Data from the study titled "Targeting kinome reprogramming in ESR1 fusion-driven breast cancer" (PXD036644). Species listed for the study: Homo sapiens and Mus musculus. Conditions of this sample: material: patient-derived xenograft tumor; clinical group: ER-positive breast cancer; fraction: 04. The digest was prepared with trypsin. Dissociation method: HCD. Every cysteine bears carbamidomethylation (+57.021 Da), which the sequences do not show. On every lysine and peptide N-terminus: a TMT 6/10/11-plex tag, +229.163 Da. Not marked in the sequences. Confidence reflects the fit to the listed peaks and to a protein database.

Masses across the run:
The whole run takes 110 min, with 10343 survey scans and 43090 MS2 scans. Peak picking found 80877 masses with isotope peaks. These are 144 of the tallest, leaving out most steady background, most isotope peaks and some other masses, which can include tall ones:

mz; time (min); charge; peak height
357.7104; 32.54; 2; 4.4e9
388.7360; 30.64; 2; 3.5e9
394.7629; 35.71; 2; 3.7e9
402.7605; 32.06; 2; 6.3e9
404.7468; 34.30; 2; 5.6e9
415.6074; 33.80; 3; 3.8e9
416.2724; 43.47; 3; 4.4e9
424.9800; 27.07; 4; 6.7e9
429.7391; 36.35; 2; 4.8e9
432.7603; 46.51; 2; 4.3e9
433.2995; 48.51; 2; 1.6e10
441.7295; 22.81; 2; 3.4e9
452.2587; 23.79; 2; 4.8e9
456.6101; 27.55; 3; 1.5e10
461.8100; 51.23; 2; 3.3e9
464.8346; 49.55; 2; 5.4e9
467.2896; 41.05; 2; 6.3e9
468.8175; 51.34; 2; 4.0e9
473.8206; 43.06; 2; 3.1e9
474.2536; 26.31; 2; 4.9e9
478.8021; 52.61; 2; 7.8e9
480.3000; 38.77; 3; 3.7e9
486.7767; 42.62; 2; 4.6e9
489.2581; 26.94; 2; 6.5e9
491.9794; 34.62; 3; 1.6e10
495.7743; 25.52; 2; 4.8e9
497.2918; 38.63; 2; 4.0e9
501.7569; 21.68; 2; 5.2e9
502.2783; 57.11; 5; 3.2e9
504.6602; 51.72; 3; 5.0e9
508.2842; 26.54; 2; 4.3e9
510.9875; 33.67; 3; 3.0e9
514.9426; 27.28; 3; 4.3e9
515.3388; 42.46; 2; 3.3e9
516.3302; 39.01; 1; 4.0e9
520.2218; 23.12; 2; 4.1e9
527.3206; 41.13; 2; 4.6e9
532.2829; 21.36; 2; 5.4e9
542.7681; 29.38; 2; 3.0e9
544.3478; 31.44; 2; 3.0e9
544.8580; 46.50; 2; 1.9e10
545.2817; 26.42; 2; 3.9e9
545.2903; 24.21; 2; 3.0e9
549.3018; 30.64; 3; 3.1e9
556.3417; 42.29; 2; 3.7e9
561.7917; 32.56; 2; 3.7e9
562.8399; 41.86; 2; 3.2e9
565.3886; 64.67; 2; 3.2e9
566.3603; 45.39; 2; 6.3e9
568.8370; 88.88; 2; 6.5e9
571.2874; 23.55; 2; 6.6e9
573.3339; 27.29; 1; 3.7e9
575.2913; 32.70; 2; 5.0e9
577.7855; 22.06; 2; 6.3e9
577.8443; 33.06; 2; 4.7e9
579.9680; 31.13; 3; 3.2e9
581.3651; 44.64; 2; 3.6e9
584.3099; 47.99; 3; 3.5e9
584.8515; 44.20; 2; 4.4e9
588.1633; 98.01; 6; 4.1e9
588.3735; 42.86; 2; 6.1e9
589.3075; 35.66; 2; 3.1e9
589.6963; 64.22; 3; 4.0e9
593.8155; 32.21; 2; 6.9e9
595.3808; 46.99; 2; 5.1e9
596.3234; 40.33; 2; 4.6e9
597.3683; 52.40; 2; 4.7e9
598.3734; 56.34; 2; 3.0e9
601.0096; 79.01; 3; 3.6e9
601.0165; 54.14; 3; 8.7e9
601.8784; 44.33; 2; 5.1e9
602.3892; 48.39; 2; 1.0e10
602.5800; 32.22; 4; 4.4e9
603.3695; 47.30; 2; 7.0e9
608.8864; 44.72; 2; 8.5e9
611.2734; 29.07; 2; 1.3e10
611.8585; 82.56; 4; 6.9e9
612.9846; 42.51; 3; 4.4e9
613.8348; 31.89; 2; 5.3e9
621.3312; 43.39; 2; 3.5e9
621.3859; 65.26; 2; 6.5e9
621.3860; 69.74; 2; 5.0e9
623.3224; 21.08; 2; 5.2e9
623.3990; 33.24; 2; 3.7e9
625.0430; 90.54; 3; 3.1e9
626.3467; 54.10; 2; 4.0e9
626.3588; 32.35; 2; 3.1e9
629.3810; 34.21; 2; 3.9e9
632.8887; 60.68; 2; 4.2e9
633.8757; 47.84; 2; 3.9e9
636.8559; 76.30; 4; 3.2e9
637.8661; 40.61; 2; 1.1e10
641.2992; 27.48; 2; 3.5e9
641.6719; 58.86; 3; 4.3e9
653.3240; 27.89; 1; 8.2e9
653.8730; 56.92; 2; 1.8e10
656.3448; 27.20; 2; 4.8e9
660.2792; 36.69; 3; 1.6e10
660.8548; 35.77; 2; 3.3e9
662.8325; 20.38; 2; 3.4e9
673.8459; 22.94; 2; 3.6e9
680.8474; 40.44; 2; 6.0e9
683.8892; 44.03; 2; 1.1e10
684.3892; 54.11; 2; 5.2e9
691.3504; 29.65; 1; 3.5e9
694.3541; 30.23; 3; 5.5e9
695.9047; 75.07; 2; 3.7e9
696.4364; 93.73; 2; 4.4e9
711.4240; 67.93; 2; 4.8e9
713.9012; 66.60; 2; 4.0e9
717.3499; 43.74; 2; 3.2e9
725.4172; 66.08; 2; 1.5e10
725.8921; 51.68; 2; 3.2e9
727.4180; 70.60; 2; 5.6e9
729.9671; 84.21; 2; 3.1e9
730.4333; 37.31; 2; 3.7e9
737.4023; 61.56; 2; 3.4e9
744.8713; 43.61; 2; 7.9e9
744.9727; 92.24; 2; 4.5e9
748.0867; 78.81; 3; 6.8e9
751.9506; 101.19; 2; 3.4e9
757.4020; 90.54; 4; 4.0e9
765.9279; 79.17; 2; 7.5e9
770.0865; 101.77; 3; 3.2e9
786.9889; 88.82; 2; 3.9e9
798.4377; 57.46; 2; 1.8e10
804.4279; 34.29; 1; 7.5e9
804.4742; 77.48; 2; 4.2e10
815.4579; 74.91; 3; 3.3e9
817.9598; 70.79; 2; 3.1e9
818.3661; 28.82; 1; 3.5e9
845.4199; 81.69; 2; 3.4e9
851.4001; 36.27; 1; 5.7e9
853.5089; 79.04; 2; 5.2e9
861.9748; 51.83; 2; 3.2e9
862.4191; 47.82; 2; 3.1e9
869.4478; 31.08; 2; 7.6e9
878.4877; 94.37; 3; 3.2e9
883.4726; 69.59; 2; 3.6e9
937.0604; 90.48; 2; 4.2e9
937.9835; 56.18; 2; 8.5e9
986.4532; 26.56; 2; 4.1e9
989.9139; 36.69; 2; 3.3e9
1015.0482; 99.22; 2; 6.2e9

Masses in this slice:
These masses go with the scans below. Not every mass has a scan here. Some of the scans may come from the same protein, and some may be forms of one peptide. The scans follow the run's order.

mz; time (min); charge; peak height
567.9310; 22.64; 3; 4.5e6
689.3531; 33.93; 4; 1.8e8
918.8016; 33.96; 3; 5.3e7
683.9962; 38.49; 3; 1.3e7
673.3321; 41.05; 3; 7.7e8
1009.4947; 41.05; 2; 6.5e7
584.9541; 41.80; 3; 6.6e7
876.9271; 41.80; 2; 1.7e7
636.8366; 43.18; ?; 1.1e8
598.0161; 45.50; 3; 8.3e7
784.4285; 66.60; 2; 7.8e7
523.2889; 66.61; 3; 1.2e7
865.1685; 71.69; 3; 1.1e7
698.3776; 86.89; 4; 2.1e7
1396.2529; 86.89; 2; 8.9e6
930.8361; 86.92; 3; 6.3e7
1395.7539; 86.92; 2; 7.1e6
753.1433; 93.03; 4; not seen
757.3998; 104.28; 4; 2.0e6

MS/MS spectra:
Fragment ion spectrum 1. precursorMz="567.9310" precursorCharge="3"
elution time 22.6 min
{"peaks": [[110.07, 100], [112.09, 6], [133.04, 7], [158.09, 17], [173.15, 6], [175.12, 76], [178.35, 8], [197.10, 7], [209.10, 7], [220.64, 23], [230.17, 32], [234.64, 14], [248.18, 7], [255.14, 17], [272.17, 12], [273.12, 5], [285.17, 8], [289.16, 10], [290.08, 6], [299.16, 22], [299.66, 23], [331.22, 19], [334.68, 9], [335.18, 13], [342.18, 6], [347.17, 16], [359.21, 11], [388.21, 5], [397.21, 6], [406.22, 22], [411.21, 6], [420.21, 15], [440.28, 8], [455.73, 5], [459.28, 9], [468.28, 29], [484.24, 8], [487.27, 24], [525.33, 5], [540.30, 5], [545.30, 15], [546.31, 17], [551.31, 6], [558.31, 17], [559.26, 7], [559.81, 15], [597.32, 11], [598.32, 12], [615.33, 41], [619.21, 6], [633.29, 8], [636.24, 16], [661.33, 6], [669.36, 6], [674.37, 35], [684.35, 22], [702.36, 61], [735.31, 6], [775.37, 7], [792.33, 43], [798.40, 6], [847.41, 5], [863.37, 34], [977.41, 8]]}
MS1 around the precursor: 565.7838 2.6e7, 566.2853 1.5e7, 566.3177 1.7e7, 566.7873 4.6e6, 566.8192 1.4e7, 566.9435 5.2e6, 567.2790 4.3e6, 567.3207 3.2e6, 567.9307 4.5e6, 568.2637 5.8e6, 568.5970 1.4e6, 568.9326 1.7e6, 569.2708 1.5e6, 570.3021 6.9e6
Possible sequences:
1. EQAGSHAGVCEGDR, 99%
Protein: Isoform 2 of SH2B adapter protein 1 (Sh2b1, Q91ZM2-2, Mus musculus)
Ions assigned: {"Imm-H": 110.07, "Imm-R-NH3": 112.09, "Imm-C(cam)": 133.04, "y1-NH3+": 158.09, "y1+": 175.12, "int(HA)": 209.10, "tag ion": 230.17, "y2-NH3+": 273.12, "int(CE)": 290.08, "a1+": 331.22, "y3+": 347.17, "b1+": 359.21, "b6-H2O++": 411.21, "b6++": 420.21, "b7++": 455.73, "a2+": 459.28, "b8++": 484.24, "b2+": 487.27, "b3-H2O+": 540.30, "b3+": 558.31, "b4-H2O+": 597.32, "b4+": 615.33, "y5-NH3+": 619.21, "y5+": 636.24, "a5+": 674.37, "b5-H2O+": 684.35, "b5+": 702.36, "y6+": 735.31, "y7+": 792.33, "y8+": 863.37}

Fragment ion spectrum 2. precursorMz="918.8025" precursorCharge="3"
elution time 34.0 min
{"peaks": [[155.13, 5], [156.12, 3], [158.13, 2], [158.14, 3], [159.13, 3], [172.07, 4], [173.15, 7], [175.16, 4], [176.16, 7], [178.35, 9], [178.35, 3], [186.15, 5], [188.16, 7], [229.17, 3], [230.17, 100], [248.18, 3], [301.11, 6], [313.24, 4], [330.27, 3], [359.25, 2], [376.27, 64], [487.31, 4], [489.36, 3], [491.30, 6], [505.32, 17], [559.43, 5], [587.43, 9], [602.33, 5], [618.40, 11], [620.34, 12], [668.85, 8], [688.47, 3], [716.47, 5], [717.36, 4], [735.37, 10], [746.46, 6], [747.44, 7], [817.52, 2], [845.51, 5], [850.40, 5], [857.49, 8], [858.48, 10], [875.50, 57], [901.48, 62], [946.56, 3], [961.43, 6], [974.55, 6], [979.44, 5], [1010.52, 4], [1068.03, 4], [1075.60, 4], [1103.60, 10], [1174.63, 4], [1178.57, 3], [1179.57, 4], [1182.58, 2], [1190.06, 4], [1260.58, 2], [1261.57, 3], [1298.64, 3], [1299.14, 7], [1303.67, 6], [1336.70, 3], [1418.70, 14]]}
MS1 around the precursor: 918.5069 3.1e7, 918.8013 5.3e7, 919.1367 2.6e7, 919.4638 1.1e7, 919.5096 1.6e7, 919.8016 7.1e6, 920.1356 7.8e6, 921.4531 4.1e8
Possible sequences:
1. KEEEEAEDKEDDEDK, 99%
Protein: Calreticulin (CALR, P27797, Homo sapiens)
Ions assigned: {"tag ion": 230.17, "y1-NH3+": 359.25, "y1+": 376.27, "y2+": 491.30, "a1+": 559.43, "b1+": 587.43, "y3-H2O+": 602.33, "y3+": 620.34, "y7++": 668.85, "a2+": 688.47, "b2+": 716.47, "y4-H2O+": 717.36, "y4+": 735.37, "a3+": 817.52, "b3+": 845.51, "y5+": 850.40, "a4+": 946.56, "y6-H2O+": 961.43, "b4+": 974.55, "y6+": 979.44, "b11++": 1010.52, "b12++": 1068.03, "a5+": 1075.60, "b5+": 1103.60, "b6+": 1174.63, "b14++": 1190.06, "b7+": 1303.67, "y7+": 1336.70, "b8+": 1418.70}

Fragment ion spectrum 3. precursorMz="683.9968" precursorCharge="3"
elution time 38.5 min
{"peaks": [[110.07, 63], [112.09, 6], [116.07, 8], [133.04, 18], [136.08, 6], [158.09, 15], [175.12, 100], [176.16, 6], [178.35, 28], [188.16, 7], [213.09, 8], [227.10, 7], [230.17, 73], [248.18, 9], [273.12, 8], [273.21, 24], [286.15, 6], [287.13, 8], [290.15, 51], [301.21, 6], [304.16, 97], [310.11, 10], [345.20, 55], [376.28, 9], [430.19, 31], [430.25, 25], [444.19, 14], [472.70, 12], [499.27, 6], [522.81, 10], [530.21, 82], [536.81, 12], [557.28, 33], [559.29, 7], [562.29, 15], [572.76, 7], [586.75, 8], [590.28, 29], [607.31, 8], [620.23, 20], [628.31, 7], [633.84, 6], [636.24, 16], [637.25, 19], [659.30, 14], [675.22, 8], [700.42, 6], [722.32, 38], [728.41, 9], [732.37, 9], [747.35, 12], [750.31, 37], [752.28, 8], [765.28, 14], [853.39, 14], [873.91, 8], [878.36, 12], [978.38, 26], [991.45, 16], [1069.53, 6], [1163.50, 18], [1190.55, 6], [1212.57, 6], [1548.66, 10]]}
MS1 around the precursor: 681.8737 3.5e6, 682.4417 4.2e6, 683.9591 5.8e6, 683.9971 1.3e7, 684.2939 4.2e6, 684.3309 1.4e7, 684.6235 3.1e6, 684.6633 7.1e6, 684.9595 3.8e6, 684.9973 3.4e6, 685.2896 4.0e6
Possible sequences:
1. DPDASKPEDW(diox)DER, 90%
Protein: Calreticulin (CALR, P27797, Homo sapiens)
Ions assigned: {"Imm-R-NH3": 112.09, "y1-NH3+": 158.09, "y1+": 175.12, "tag ion": 230.17, "y2-H2O+": 286.15, "y2-NH3+": 287.13, "y2+": 304.16, "b1+": 345.20, "b6++": 536.81, "b3+": 557.28, "y4-NH3+": 620.23, "b4+": 628.31, "y4+": 637.25, "int(PEDW(diox)D)": 675.22, "int(PDASK)": 728.41, "y10++": 747.35, "y5+": 752.28, "y12++": 853.39, "b11++": 873.91, "y7+": 978.38}

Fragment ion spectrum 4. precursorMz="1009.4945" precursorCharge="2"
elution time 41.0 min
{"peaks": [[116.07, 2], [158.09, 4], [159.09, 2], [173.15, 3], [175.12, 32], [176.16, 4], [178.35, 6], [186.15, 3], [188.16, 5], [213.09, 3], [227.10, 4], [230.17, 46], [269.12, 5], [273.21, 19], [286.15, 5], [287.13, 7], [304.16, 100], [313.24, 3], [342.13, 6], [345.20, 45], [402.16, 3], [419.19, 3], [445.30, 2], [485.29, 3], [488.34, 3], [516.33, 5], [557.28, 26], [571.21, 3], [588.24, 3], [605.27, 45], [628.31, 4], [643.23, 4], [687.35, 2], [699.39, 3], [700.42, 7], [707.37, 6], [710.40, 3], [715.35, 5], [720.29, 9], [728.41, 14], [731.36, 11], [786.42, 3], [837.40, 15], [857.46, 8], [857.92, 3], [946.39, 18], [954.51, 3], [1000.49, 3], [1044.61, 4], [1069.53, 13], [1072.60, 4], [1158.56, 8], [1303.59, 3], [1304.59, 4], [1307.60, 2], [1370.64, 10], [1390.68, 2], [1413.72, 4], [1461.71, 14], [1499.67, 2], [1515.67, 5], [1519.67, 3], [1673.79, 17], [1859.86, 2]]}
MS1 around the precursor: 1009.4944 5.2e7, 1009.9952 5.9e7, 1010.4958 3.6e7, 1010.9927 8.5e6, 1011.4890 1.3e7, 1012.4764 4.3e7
Relative to scan 3, this peptide measures about 31.99 Da lighter. Shared peaks include scan 3's b1+, b3+, b4+, y1+ and y2+. Shifted by that mass, divided by the ion's charge: scan 3's b11++ to 857.92, y4+ to 605.27, y5+ to 720.29, y7+ to 946.39, y10++ to 731.36.
Possible sequences:
1. DPDASKPEDWDER, 99%
Protein: Calreticulin (CALR, P27797, Homo sapiens)
Ions assigned: {"y1-NH3+": 158.09, "Imm-W": 159.09, "y1+": 175.12, "int(PD)": 213.09, "int(PE)": 227.10, "tag ion": 230.17, "y2-H2O+": 286.15, "y2-NH3+": 287.13, "y2+": 304.16, "int(PED)": 342.13, "b1+": 345.20, "y3-NH3+": 402.16, "y3+": 419.19, "int(SK)": 445.30, "int(ASK)": 516.33, "b3+": 557.28, "y4-NH3+": 588.24, "y4+": 605.27, "b4+": 628.31, "int(PEDWD)": 643.23, "a5+": 687.35, "int(KPED)": 699.39, "b9++": 707.37, "b5+": 715.35, "y5+": 720.29, "int(PDASK)": 728.41, "y10++": 731.36, "y12++": 837.40, "b11++": 857.92, "y7+": 946.39, "precursor-H2O++": 1000.49, "a6+": 1044.61, "b6+": 1072.60, "y9+": 1390.68, "b9+": 1413.72, "y10+": 1461.71, "y12+": 1673.79}

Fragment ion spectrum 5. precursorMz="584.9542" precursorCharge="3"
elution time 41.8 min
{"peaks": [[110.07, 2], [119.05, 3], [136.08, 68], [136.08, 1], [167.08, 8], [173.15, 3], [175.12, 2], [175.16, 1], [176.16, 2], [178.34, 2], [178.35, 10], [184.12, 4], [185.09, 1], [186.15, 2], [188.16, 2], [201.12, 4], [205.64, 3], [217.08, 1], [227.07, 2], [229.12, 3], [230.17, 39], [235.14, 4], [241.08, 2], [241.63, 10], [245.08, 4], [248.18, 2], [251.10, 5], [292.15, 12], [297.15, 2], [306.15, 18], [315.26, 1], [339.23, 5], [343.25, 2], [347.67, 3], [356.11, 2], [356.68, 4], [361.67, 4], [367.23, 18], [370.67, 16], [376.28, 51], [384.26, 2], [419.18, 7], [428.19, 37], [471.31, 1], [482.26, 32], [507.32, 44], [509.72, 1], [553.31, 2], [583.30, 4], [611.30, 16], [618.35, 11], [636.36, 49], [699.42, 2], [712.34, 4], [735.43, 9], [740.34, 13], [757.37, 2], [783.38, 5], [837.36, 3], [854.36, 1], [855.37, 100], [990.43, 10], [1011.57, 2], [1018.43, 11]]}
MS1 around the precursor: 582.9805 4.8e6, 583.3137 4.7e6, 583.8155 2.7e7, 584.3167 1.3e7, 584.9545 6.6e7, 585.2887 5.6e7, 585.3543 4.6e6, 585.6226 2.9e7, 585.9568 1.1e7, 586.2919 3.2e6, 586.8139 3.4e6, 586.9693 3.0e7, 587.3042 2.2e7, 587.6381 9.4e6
Possible sequences:
1. HDEEDYVEMK, 99%
Protein: Sin3 histone deacetylase corepressor complex component SDS3 (SUDS3, Q9H7L9, Homo sapiens)
Ions assigned: {"Imm-H": 110.07, "Imm-Y": 136.08, "b1++": 184.12, "int(VE-CO)": 201.12, "int(DE-CO)": 217.08, "int(DE-H2O)": 227.07, "int(VE)": 229.12, "tag ion": 230.17, "b2++": 241.63, "int(DE)": 245.08, "b3-H2O++": 297.15, "b3++": 306.15, "a1+": 339.23, "b4-H2O++": 361.67, "b1+": 367.23, "b4++": 370.67, "y1+": 376.28, "b5-H2O++": 419.18, "b5++": 428.19, "b2+": 482.26, "y2+": 507.32, "b6++": 509.72, "a3+": 583.30, "b3+": 611.30, "y3-H2O+": 618.35, "y3+": 636.36, "a4+": 712.34, "y4+": 735.43, "b4+": 740.34, "b5-H2O+": 837.36, "b5+": 855.37, "a6+": 990.43, "b6+": 1018.43}

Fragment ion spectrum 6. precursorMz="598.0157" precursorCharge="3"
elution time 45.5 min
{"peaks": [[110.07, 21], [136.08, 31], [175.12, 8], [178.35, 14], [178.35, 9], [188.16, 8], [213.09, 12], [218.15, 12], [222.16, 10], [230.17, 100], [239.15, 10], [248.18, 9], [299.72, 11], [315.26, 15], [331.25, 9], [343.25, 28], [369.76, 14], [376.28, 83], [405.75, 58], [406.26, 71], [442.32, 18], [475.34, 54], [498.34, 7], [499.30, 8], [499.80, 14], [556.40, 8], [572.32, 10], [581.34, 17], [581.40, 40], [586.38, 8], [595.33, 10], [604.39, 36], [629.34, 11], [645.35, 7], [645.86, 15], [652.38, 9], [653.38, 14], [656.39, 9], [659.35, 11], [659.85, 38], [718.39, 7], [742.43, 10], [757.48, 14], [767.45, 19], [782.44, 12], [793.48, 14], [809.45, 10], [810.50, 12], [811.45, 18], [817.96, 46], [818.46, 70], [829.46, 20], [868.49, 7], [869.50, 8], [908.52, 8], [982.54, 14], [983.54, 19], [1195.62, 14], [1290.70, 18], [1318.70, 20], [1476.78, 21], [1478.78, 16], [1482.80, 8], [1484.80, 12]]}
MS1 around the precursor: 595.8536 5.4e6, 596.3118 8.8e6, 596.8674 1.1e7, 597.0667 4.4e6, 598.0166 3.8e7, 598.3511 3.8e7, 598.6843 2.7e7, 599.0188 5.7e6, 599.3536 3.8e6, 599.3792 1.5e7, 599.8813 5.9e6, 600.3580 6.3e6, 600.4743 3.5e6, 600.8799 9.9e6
Possible sequences:
1. IVRPDNTYEVK, 99%
Protein: Calreticulin (CALR, P27797, Homo sapiens)
Ions assigned: {"Imm-Y": 136.08, "tag ion": 230.17, "b3++": 299.72, "a1+": 315.26, "b1+": 343.25, "y1+": 376.28, "b5++": 405.75, "b2+": 442.32, "y2+": 475.34, "b3-NH3+": 581.40, "y3-H2O+": 586.38, "y3+": 604.39, "b9++": 659.35, "y4+": 767.45, "b5-NH3+": 793.48, "b5+": 810.50, "y5+": 868.49, "y6+": 982.54}

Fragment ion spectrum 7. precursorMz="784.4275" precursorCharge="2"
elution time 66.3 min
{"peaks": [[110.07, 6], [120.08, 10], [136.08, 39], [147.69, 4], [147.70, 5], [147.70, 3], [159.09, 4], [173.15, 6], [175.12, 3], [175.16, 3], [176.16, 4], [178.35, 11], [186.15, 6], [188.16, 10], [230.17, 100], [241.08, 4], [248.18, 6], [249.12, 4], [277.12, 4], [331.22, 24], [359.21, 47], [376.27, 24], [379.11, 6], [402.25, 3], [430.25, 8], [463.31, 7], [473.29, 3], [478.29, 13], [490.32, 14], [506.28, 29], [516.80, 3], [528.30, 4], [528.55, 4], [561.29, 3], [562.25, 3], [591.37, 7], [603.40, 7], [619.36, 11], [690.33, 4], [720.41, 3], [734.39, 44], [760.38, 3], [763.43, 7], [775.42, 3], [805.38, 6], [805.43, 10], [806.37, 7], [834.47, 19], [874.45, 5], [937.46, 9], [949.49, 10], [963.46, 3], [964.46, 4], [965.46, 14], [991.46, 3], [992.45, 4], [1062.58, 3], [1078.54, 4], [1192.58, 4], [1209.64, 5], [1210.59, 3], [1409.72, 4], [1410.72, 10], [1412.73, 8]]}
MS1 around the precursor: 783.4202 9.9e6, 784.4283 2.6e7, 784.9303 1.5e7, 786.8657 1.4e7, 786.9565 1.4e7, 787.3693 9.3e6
Possible sequences:
1. EFIDACLNK, 99%
Protein: Serine/threonine-protein kinase 26 (STK26, Q9P289, Homo sapiens)
Ions assigned: {"Imm-F": 120.08, "tag ion": 230.17, "a1+": 331.22, "b1+": 359.21, "y1+": 376.27, "y2-NH3+": 473.29, "a2+": 478.29, "y2+": 490.32, "b2+": 506.28, "a3+": 591.37, "y3+": 603.40, "b3+": 619.36, "b4+": 734.39, "y4+": 763.43, "precursor-H2O++": 775.42, "b5+": 805.43, "y5+": 834.47, "a6+": 937.46, "y6+": 949.49, "b6+": 965.46, "y7+": 1062.58, "b7+": 1078.54, "b8+": 1192.58, "y8+": 1209.64}

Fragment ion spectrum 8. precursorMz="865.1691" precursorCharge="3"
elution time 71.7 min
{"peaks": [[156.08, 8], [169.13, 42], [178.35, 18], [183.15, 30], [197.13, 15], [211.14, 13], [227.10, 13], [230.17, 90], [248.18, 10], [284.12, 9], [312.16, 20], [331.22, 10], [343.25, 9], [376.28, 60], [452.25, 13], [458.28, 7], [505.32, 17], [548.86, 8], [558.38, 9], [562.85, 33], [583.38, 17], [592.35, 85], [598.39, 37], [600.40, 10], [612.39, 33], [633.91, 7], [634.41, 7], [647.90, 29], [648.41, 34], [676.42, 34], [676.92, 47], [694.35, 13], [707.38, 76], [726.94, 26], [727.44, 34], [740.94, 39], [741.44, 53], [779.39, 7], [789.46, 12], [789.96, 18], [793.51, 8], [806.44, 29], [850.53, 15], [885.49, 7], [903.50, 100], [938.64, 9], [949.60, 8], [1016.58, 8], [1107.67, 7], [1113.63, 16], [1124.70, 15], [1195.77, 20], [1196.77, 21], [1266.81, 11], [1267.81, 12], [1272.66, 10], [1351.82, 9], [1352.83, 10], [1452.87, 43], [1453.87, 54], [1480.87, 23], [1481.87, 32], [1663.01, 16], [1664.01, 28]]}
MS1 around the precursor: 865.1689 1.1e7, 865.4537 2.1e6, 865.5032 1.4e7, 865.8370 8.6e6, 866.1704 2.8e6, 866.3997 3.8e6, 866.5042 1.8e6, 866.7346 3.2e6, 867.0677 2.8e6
Possible sequences:
1. TIRPLGVTGVAGEPLPVDSEK, 99%
Protein: DNA polymerase beta (POLB, P06746, Homo sapiens)
Ions assigned: {"int(PV-CO)": 169.13, "int(PL-CO)": 183.15, "int(PV)": 197.13, "int(PL)": 211.14, "int(EP)": 227.10, "tag ion": 230.17, "int(GEP)": 284.12, "int(PVD)": 312.16, "b1+": 331.22, "y1+": 376.28, "y6++": 452.25, "y2+": 505.32, "b9++": 562.85, "b3-NH3+": 583.38, "y3+": 592.35, "b3+": 600.40, "b10++": 612.39, "b11++": 647.90, "b11++ isotope": 648.41, "b12++": 676.42, "b12++ isotope": 676.92, "y4+": 707.38, "b13++": 740.94, "b13++ isotope": 741.44, "b14++": 789.46, "b14++ isotope": 789.96, "b5-NH3+": 793.51, "y5+": 806.44, "b6-NH3+": 850.53, "y6-H2O+": 885.49, "y6+": 903.50, "b7-NH3+": 949.60, "y7+": 1016.58, "b9-NH3+": 1107.67, "y8+": 1113.63, "b9+": 1124.70, "b12+": 1351.82, "b12+ isotope": 1352.83, "a13+": 1452.87, "a13+ isotope": 1453.87, "b13+": 1480.87, "b13+ isotope": 1481.87}

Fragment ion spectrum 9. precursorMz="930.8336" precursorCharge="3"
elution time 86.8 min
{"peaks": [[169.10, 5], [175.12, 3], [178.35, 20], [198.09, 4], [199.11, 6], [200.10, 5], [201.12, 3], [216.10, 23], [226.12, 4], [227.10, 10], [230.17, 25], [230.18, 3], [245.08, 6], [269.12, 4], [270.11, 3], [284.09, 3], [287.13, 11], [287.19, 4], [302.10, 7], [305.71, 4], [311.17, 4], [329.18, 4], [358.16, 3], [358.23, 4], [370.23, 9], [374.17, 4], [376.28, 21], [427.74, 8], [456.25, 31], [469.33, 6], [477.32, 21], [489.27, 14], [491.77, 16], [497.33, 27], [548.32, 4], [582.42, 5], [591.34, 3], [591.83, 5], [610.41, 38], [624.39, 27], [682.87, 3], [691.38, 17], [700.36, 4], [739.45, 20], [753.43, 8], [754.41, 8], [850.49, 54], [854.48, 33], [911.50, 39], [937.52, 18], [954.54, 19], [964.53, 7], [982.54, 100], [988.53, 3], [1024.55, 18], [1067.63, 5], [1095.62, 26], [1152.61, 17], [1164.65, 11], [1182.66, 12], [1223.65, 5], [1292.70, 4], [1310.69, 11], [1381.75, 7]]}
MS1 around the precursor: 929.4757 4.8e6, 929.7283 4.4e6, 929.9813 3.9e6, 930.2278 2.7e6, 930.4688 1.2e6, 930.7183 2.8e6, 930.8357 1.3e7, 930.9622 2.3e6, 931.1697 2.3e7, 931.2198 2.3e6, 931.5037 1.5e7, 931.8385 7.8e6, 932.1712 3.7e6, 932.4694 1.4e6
Possible sequences:
1. GPLLEDGALSQAVSAGASSPEFTK, 99%
Protein: Protein FAM98A (FAM98A, Q8NCA5, Homo sapiens)
Ions assigned: {"int(SQ-H2O)": 198.09, "int(PE-CO)": 199.11, "int(QA)": 200.10, "int(LS)": 201.12, "int(SQ)": 216.10, "int(PE)": 227.10, "tag ion": 230.17, "int(ED)": 245.08, "int(SQA-H2O)": 269.12, "int(EDG-H2O)": 284.09, "int(SQA)": 287.13, "b1+": 287.19, "int(EDG)": 302.10, "int(LSQ-H2O)": 311.17, "int(LSQ)": 329.18, "int(LED)": 358.16, "int(PEF)": 374.17, "y1+": 376.28, "a3+": 469.33, "y2+": 477.32, "b3+": 497.33, "a4+": 582.42, "b4+": 610.41, "y3+": 624.39, "b5+": 739.45, "y4+": 753.43, "y5+": 850.49, "b6+": 854.48, "b7+": 911.50, "y6+": 937.52, "a8+": 954.54, "b8-H2O+": 964.53, "b8+": 982.54, "y7+": 1024.55, "a9+": 1067.63, "b9+": 1095.62, "y9+": 1152.61, "b10-H2O+": 1164.65, "b10+": 1182.66, "y10+": 1223.65, "b11-H2O+": 1292.70, "b12+": 1381.75}

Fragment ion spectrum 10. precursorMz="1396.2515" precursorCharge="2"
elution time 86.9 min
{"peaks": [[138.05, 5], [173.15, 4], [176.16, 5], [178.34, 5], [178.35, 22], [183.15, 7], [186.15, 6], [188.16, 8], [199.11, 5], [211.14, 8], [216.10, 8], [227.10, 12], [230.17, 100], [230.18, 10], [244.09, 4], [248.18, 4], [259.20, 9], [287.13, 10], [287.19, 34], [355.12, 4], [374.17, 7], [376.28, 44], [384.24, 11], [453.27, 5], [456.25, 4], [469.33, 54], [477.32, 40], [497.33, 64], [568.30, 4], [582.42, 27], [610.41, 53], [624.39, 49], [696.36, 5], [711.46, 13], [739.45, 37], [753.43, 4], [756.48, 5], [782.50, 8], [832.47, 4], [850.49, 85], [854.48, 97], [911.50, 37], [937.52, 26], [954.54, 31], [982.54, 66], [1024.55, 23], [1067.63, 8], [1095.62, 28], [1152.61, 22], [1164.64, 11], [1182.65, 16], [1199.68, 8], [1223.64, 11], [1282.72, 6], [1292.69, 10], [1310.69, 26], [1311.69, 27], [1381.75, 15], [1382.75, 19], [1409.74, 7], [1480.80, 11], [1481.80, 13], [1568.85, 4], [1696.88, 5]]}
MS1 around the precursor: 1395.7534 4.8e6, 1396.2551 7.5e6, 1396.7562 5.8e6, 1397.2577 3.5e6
Compared with scan 9, this peptide measures about 1.01 Da heavier. The peaks in common include scan 9's y2+, y3+, y4+, y5+, y6+, y7+, y9+ and y10+.
Possible sequences:
1. GPLLEDGALSQ(deam)AVSAGASSPEFTK, 65%
2. GPLLEDGALSQAVSAGASSPEFTK via the M+1 peak, 25%
The 1 Da shift has two readings: isotope or deamidation.
Protein: Protein FAM98A (FAM98A, Q8NCA5, Homo sapiens)
Ions assigned, taking the likeliest candidate: {"int(PL-CO)": 183.15, "int(PE-CO)": 199.11, "int(PL)": 211.14, "int(SAG)": 216.10, "int(PE)": 227.10, "tag ion": 230.17, "int(DGA)": 244.09, "a1+": 259.20, "int(SAGA)": 287.13, "b1+": 287.19, "int(PEF)": 374.17, "y1+": 376.28, "b2+": 384.24, "int(PLLE)": 453.27, "a3+": 469.33, "y2+": 477.32, "b3+": 497.33, "int(PLLED)": 568.30, "a4+": 582.42, "b4+": 610.41, "y3+": 624.39, "a5+": 711.46, "b5+": 739.45, "y4+": 753.43, "y5-H2O+": 832.47, "y5+": 850.49, "b6+": 854.48, "b7+": 911.50, "y6+": 937.52, "a8+": 954.54, "b8+": 982.54, "y7+": 1024.55, "a9+": 1067.63, "b9+": 1095.62, "y9+": 1152.61, "b10-H2O+": 1164.64, "b10+": 1182.65, "y10+": 1223.64, "b11+": 1311.69, "y12+": 1409.74, "b13+": 1481.80, "b16+": 1696.88}

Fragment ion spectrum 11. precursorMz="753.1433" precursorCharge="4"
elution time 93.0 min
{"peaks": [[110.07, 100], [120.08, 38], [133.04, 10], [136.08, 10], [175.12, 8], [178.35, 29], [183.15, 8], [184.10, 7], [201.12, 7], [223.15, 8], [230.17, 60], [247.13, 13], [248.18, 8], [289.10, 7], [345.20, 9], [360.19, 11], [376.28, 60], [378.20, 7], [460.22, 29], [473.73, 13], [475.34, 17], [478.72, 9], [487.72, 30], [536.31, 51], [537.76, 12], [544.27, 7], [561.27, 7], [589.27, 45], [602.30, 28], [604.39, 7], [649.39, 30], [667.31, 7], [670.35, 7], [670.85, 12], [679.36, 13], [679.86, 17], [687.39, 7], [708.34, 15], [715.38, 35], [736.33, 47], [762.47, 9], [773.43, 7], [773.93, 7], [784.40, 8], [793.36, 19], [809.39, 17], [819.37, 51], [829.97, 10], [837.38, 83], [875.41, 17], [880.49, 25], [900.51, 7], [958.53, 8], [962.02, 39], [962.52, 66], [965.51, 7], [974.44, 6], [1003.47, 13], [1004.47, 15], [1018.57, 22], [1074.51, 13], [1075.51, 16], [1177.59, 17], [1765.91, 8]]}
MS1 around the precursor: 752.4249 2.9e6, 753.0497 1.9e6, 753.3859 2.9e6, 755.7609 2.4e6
Compared with scan 6, this peptide measures about 1217.52 Da heavier. Recurring here: scan 6's y1+, y2+ and y3+.
Possible sequences:
1. DDEFTHLYTLIVRPDN(-nh3)TYEVK, 70%
Protein: Calreticulin (CALR, P27797, Homo sapiens), if the peptide is right
Ions assigned: {"Imm-H": 110.07, "Imm-F": 120.08, "Imm-Y": 136.08, "tag ion": 230.17, "b1+": 345.20, "int(LYT-H2O)": 360.19, "y1+": 376.28, "int(LYT)": 378.20, "b2+": 460.22, "y2+": 475.34, "b6-H2O++": 478.72, "b6++": 487.72, "b7++": 544.27, "a3+": 561.27, "b3+": 589.27, "y3+": 604.39, "b9-H2O++": 667.31, "a4+": 708.34, "b4+": 736.33, "y11++": 773.43, "y11++ isotope": 773.93, "a5+": 809.39, "b5-H2O+": 819.37, "y12++": 829.97, "b5+": 837.38, "y13++": 880.49, "y14++": 962.02, "y14++ isotope": 962.52, "y6+": 965.51, "b6+": 974.44, "y15++": 1018.57, "y8+": 1177.59}

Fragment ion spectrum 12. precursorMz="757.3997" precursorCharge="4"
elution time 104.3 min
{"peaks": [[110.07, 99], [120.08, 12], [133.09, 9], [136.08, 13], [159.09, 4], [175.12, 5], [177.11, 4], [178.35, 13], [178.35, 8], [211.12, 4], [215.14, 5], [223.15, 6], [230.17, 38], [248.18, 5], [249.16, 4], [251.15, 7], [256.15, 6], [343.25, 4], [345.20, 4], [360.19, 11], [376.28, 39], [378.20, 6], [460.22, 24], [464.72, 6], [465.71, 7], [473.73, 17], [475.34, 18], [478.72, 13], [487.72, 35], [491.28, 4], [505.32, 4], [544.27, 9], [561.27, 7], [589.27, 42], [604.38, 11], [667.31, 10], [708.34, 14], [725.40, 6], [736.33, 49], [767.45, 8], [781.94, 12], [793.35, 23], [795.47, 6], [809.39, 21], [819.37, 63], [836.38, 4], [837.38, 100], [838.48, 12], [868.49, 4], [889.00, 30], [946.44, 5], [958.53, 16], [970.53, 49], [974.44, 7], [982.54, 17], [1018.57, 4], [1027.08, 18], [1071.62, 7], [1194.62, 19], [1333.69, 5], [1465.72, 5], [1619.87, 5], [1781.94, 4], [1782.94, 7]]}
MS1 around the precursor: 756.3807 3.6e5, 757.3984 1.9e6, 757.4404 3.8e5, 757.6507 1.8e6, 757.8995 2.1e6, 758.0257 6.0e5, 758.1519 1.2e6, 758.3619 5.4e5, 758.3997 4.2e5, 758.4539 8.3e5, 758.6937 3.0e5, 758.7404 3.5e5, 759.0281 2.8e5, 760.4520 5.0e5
Compared with scan 6, this peptide measures about 1234.54 Da heavier. The peaks in common include scan 6's y1+, y2+, y3+, y4+, y5+ and y6+.
Possible sequences:
1. DDEFTHLYTLIVRPDNTYEVK, 99%
Protein: Calreticulin (CALR, P27797, Homo sapiens)
Ions assigned: {"Imm-H": 110.07, "Imm-F": 120.08, "Imm-Y": 136.08, "int(TL)": 215.14, "int(HL-CO)": 223.15, "tag ion": 230.17, "int(HL)": 251.15, "b1+": 345.20, "int(LYT-H2O)": 360.19, "y1+": 376.28, "int(LYT)": 378.20, "b2+": 460.22, "y2+": 475.34, "b6-H2O++": 478.72, "b6++": 487.72, "int(LYTL)": 491.28, "b7++": 544.27, "a3+": 561.27, "b3+": 589.27, "y3+": 604.38, "b9-H2O++": 667.31, "a4+": 708.34, "y10++": 725.40, "b4+": 736.33, "y4+": 767.45, "y11++": 781.94, "a5+": 809.39, "b5-H2O+": 819.37, "b5+": 837.38, "y12++": 838.48, "y5+": 868.49, "y13++": 889.00, "a6+": 946.44, "y14++": 970.53, "b6+": 974.44, "y6+": 982.54, "y15-NH3++": 1018.57, "y15++": 1027.08, "y8+": 1194.62, "y9-NH3+": 1333.69}

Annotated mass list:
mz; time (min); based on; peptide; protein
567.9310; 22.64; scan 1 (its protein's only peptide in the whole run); EQAGSHAGVCEGDR; Sh2b1 (rests on one peptide)
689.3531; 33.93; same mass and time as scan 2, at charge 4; KEEEEAEDKEDDEDK; CALR
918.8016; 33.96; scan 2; KEEEEAEDKEDDEDK; CALR
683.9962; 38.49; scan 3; DPDASKPEDW(diox)DER; CALR
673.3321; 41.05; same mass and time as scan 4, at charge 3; DPDASKPEDWDER; CALR
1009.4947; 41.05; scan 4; DPDASKPEDWDER; CALR
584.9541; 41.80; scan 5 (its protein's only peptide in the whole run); HDEEDYVEMK; SUDS3 (rests on one peptide)
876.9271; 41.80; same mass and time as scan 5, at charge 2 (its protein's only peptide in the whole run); HDEEDYVEMK; SUDS3 (rests on one peptide)
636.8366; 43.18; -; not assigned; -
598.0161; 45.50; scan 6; IVRPDNTYEVK; CALR
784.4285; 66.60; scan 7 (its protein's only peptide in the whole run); EFIDACLNK; STK26 (rests on one peptide)
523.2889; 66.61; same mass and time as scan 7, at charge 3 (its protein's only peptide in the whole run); EFIDACLNK; STK26 (rests on one peptide)
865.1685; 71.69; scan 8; TIRPLGVTGVAGEPLPVDSEK; POLB
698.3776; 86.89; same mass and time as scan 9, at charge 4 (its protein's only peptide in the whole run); GPLLEDGALSQAVSAGASSPEFTK; FAM98A (rests on one peptide)
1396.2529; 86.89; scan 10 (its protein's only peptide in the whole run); GPLLEDGALSQ(deam)AVSAGASSPEFTK (uncertain); FAM98A (rests on one peptide)
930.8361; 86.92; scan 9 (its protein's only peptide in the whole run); GPLLEDGALSQAVSAGASSPEFTK; FAM98A (rests on one peptide)
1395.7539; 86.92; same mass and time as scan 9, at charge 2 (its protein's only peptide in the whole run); GPLLEDGALSQAVSAGASSPEFTK; FAM98A (rests on one peptide)
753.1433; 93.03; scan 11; DDEFTHLYTLIVRPDN(-nh3)TYEVK (uncertain); CALR, if the peptide is right
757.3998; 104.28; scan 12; DDEFTHLYTLIVRPDNTYEVK; CALR

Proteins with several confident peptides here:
- Scans 2, 3, 4, 6 and 12: 4 peptides of Calreticulin (CALR, P27797, Homo sapiens). These scans cover residues 165-185, 210-222 and 377-391 of its 417 residues. Scan 11 may belong here too.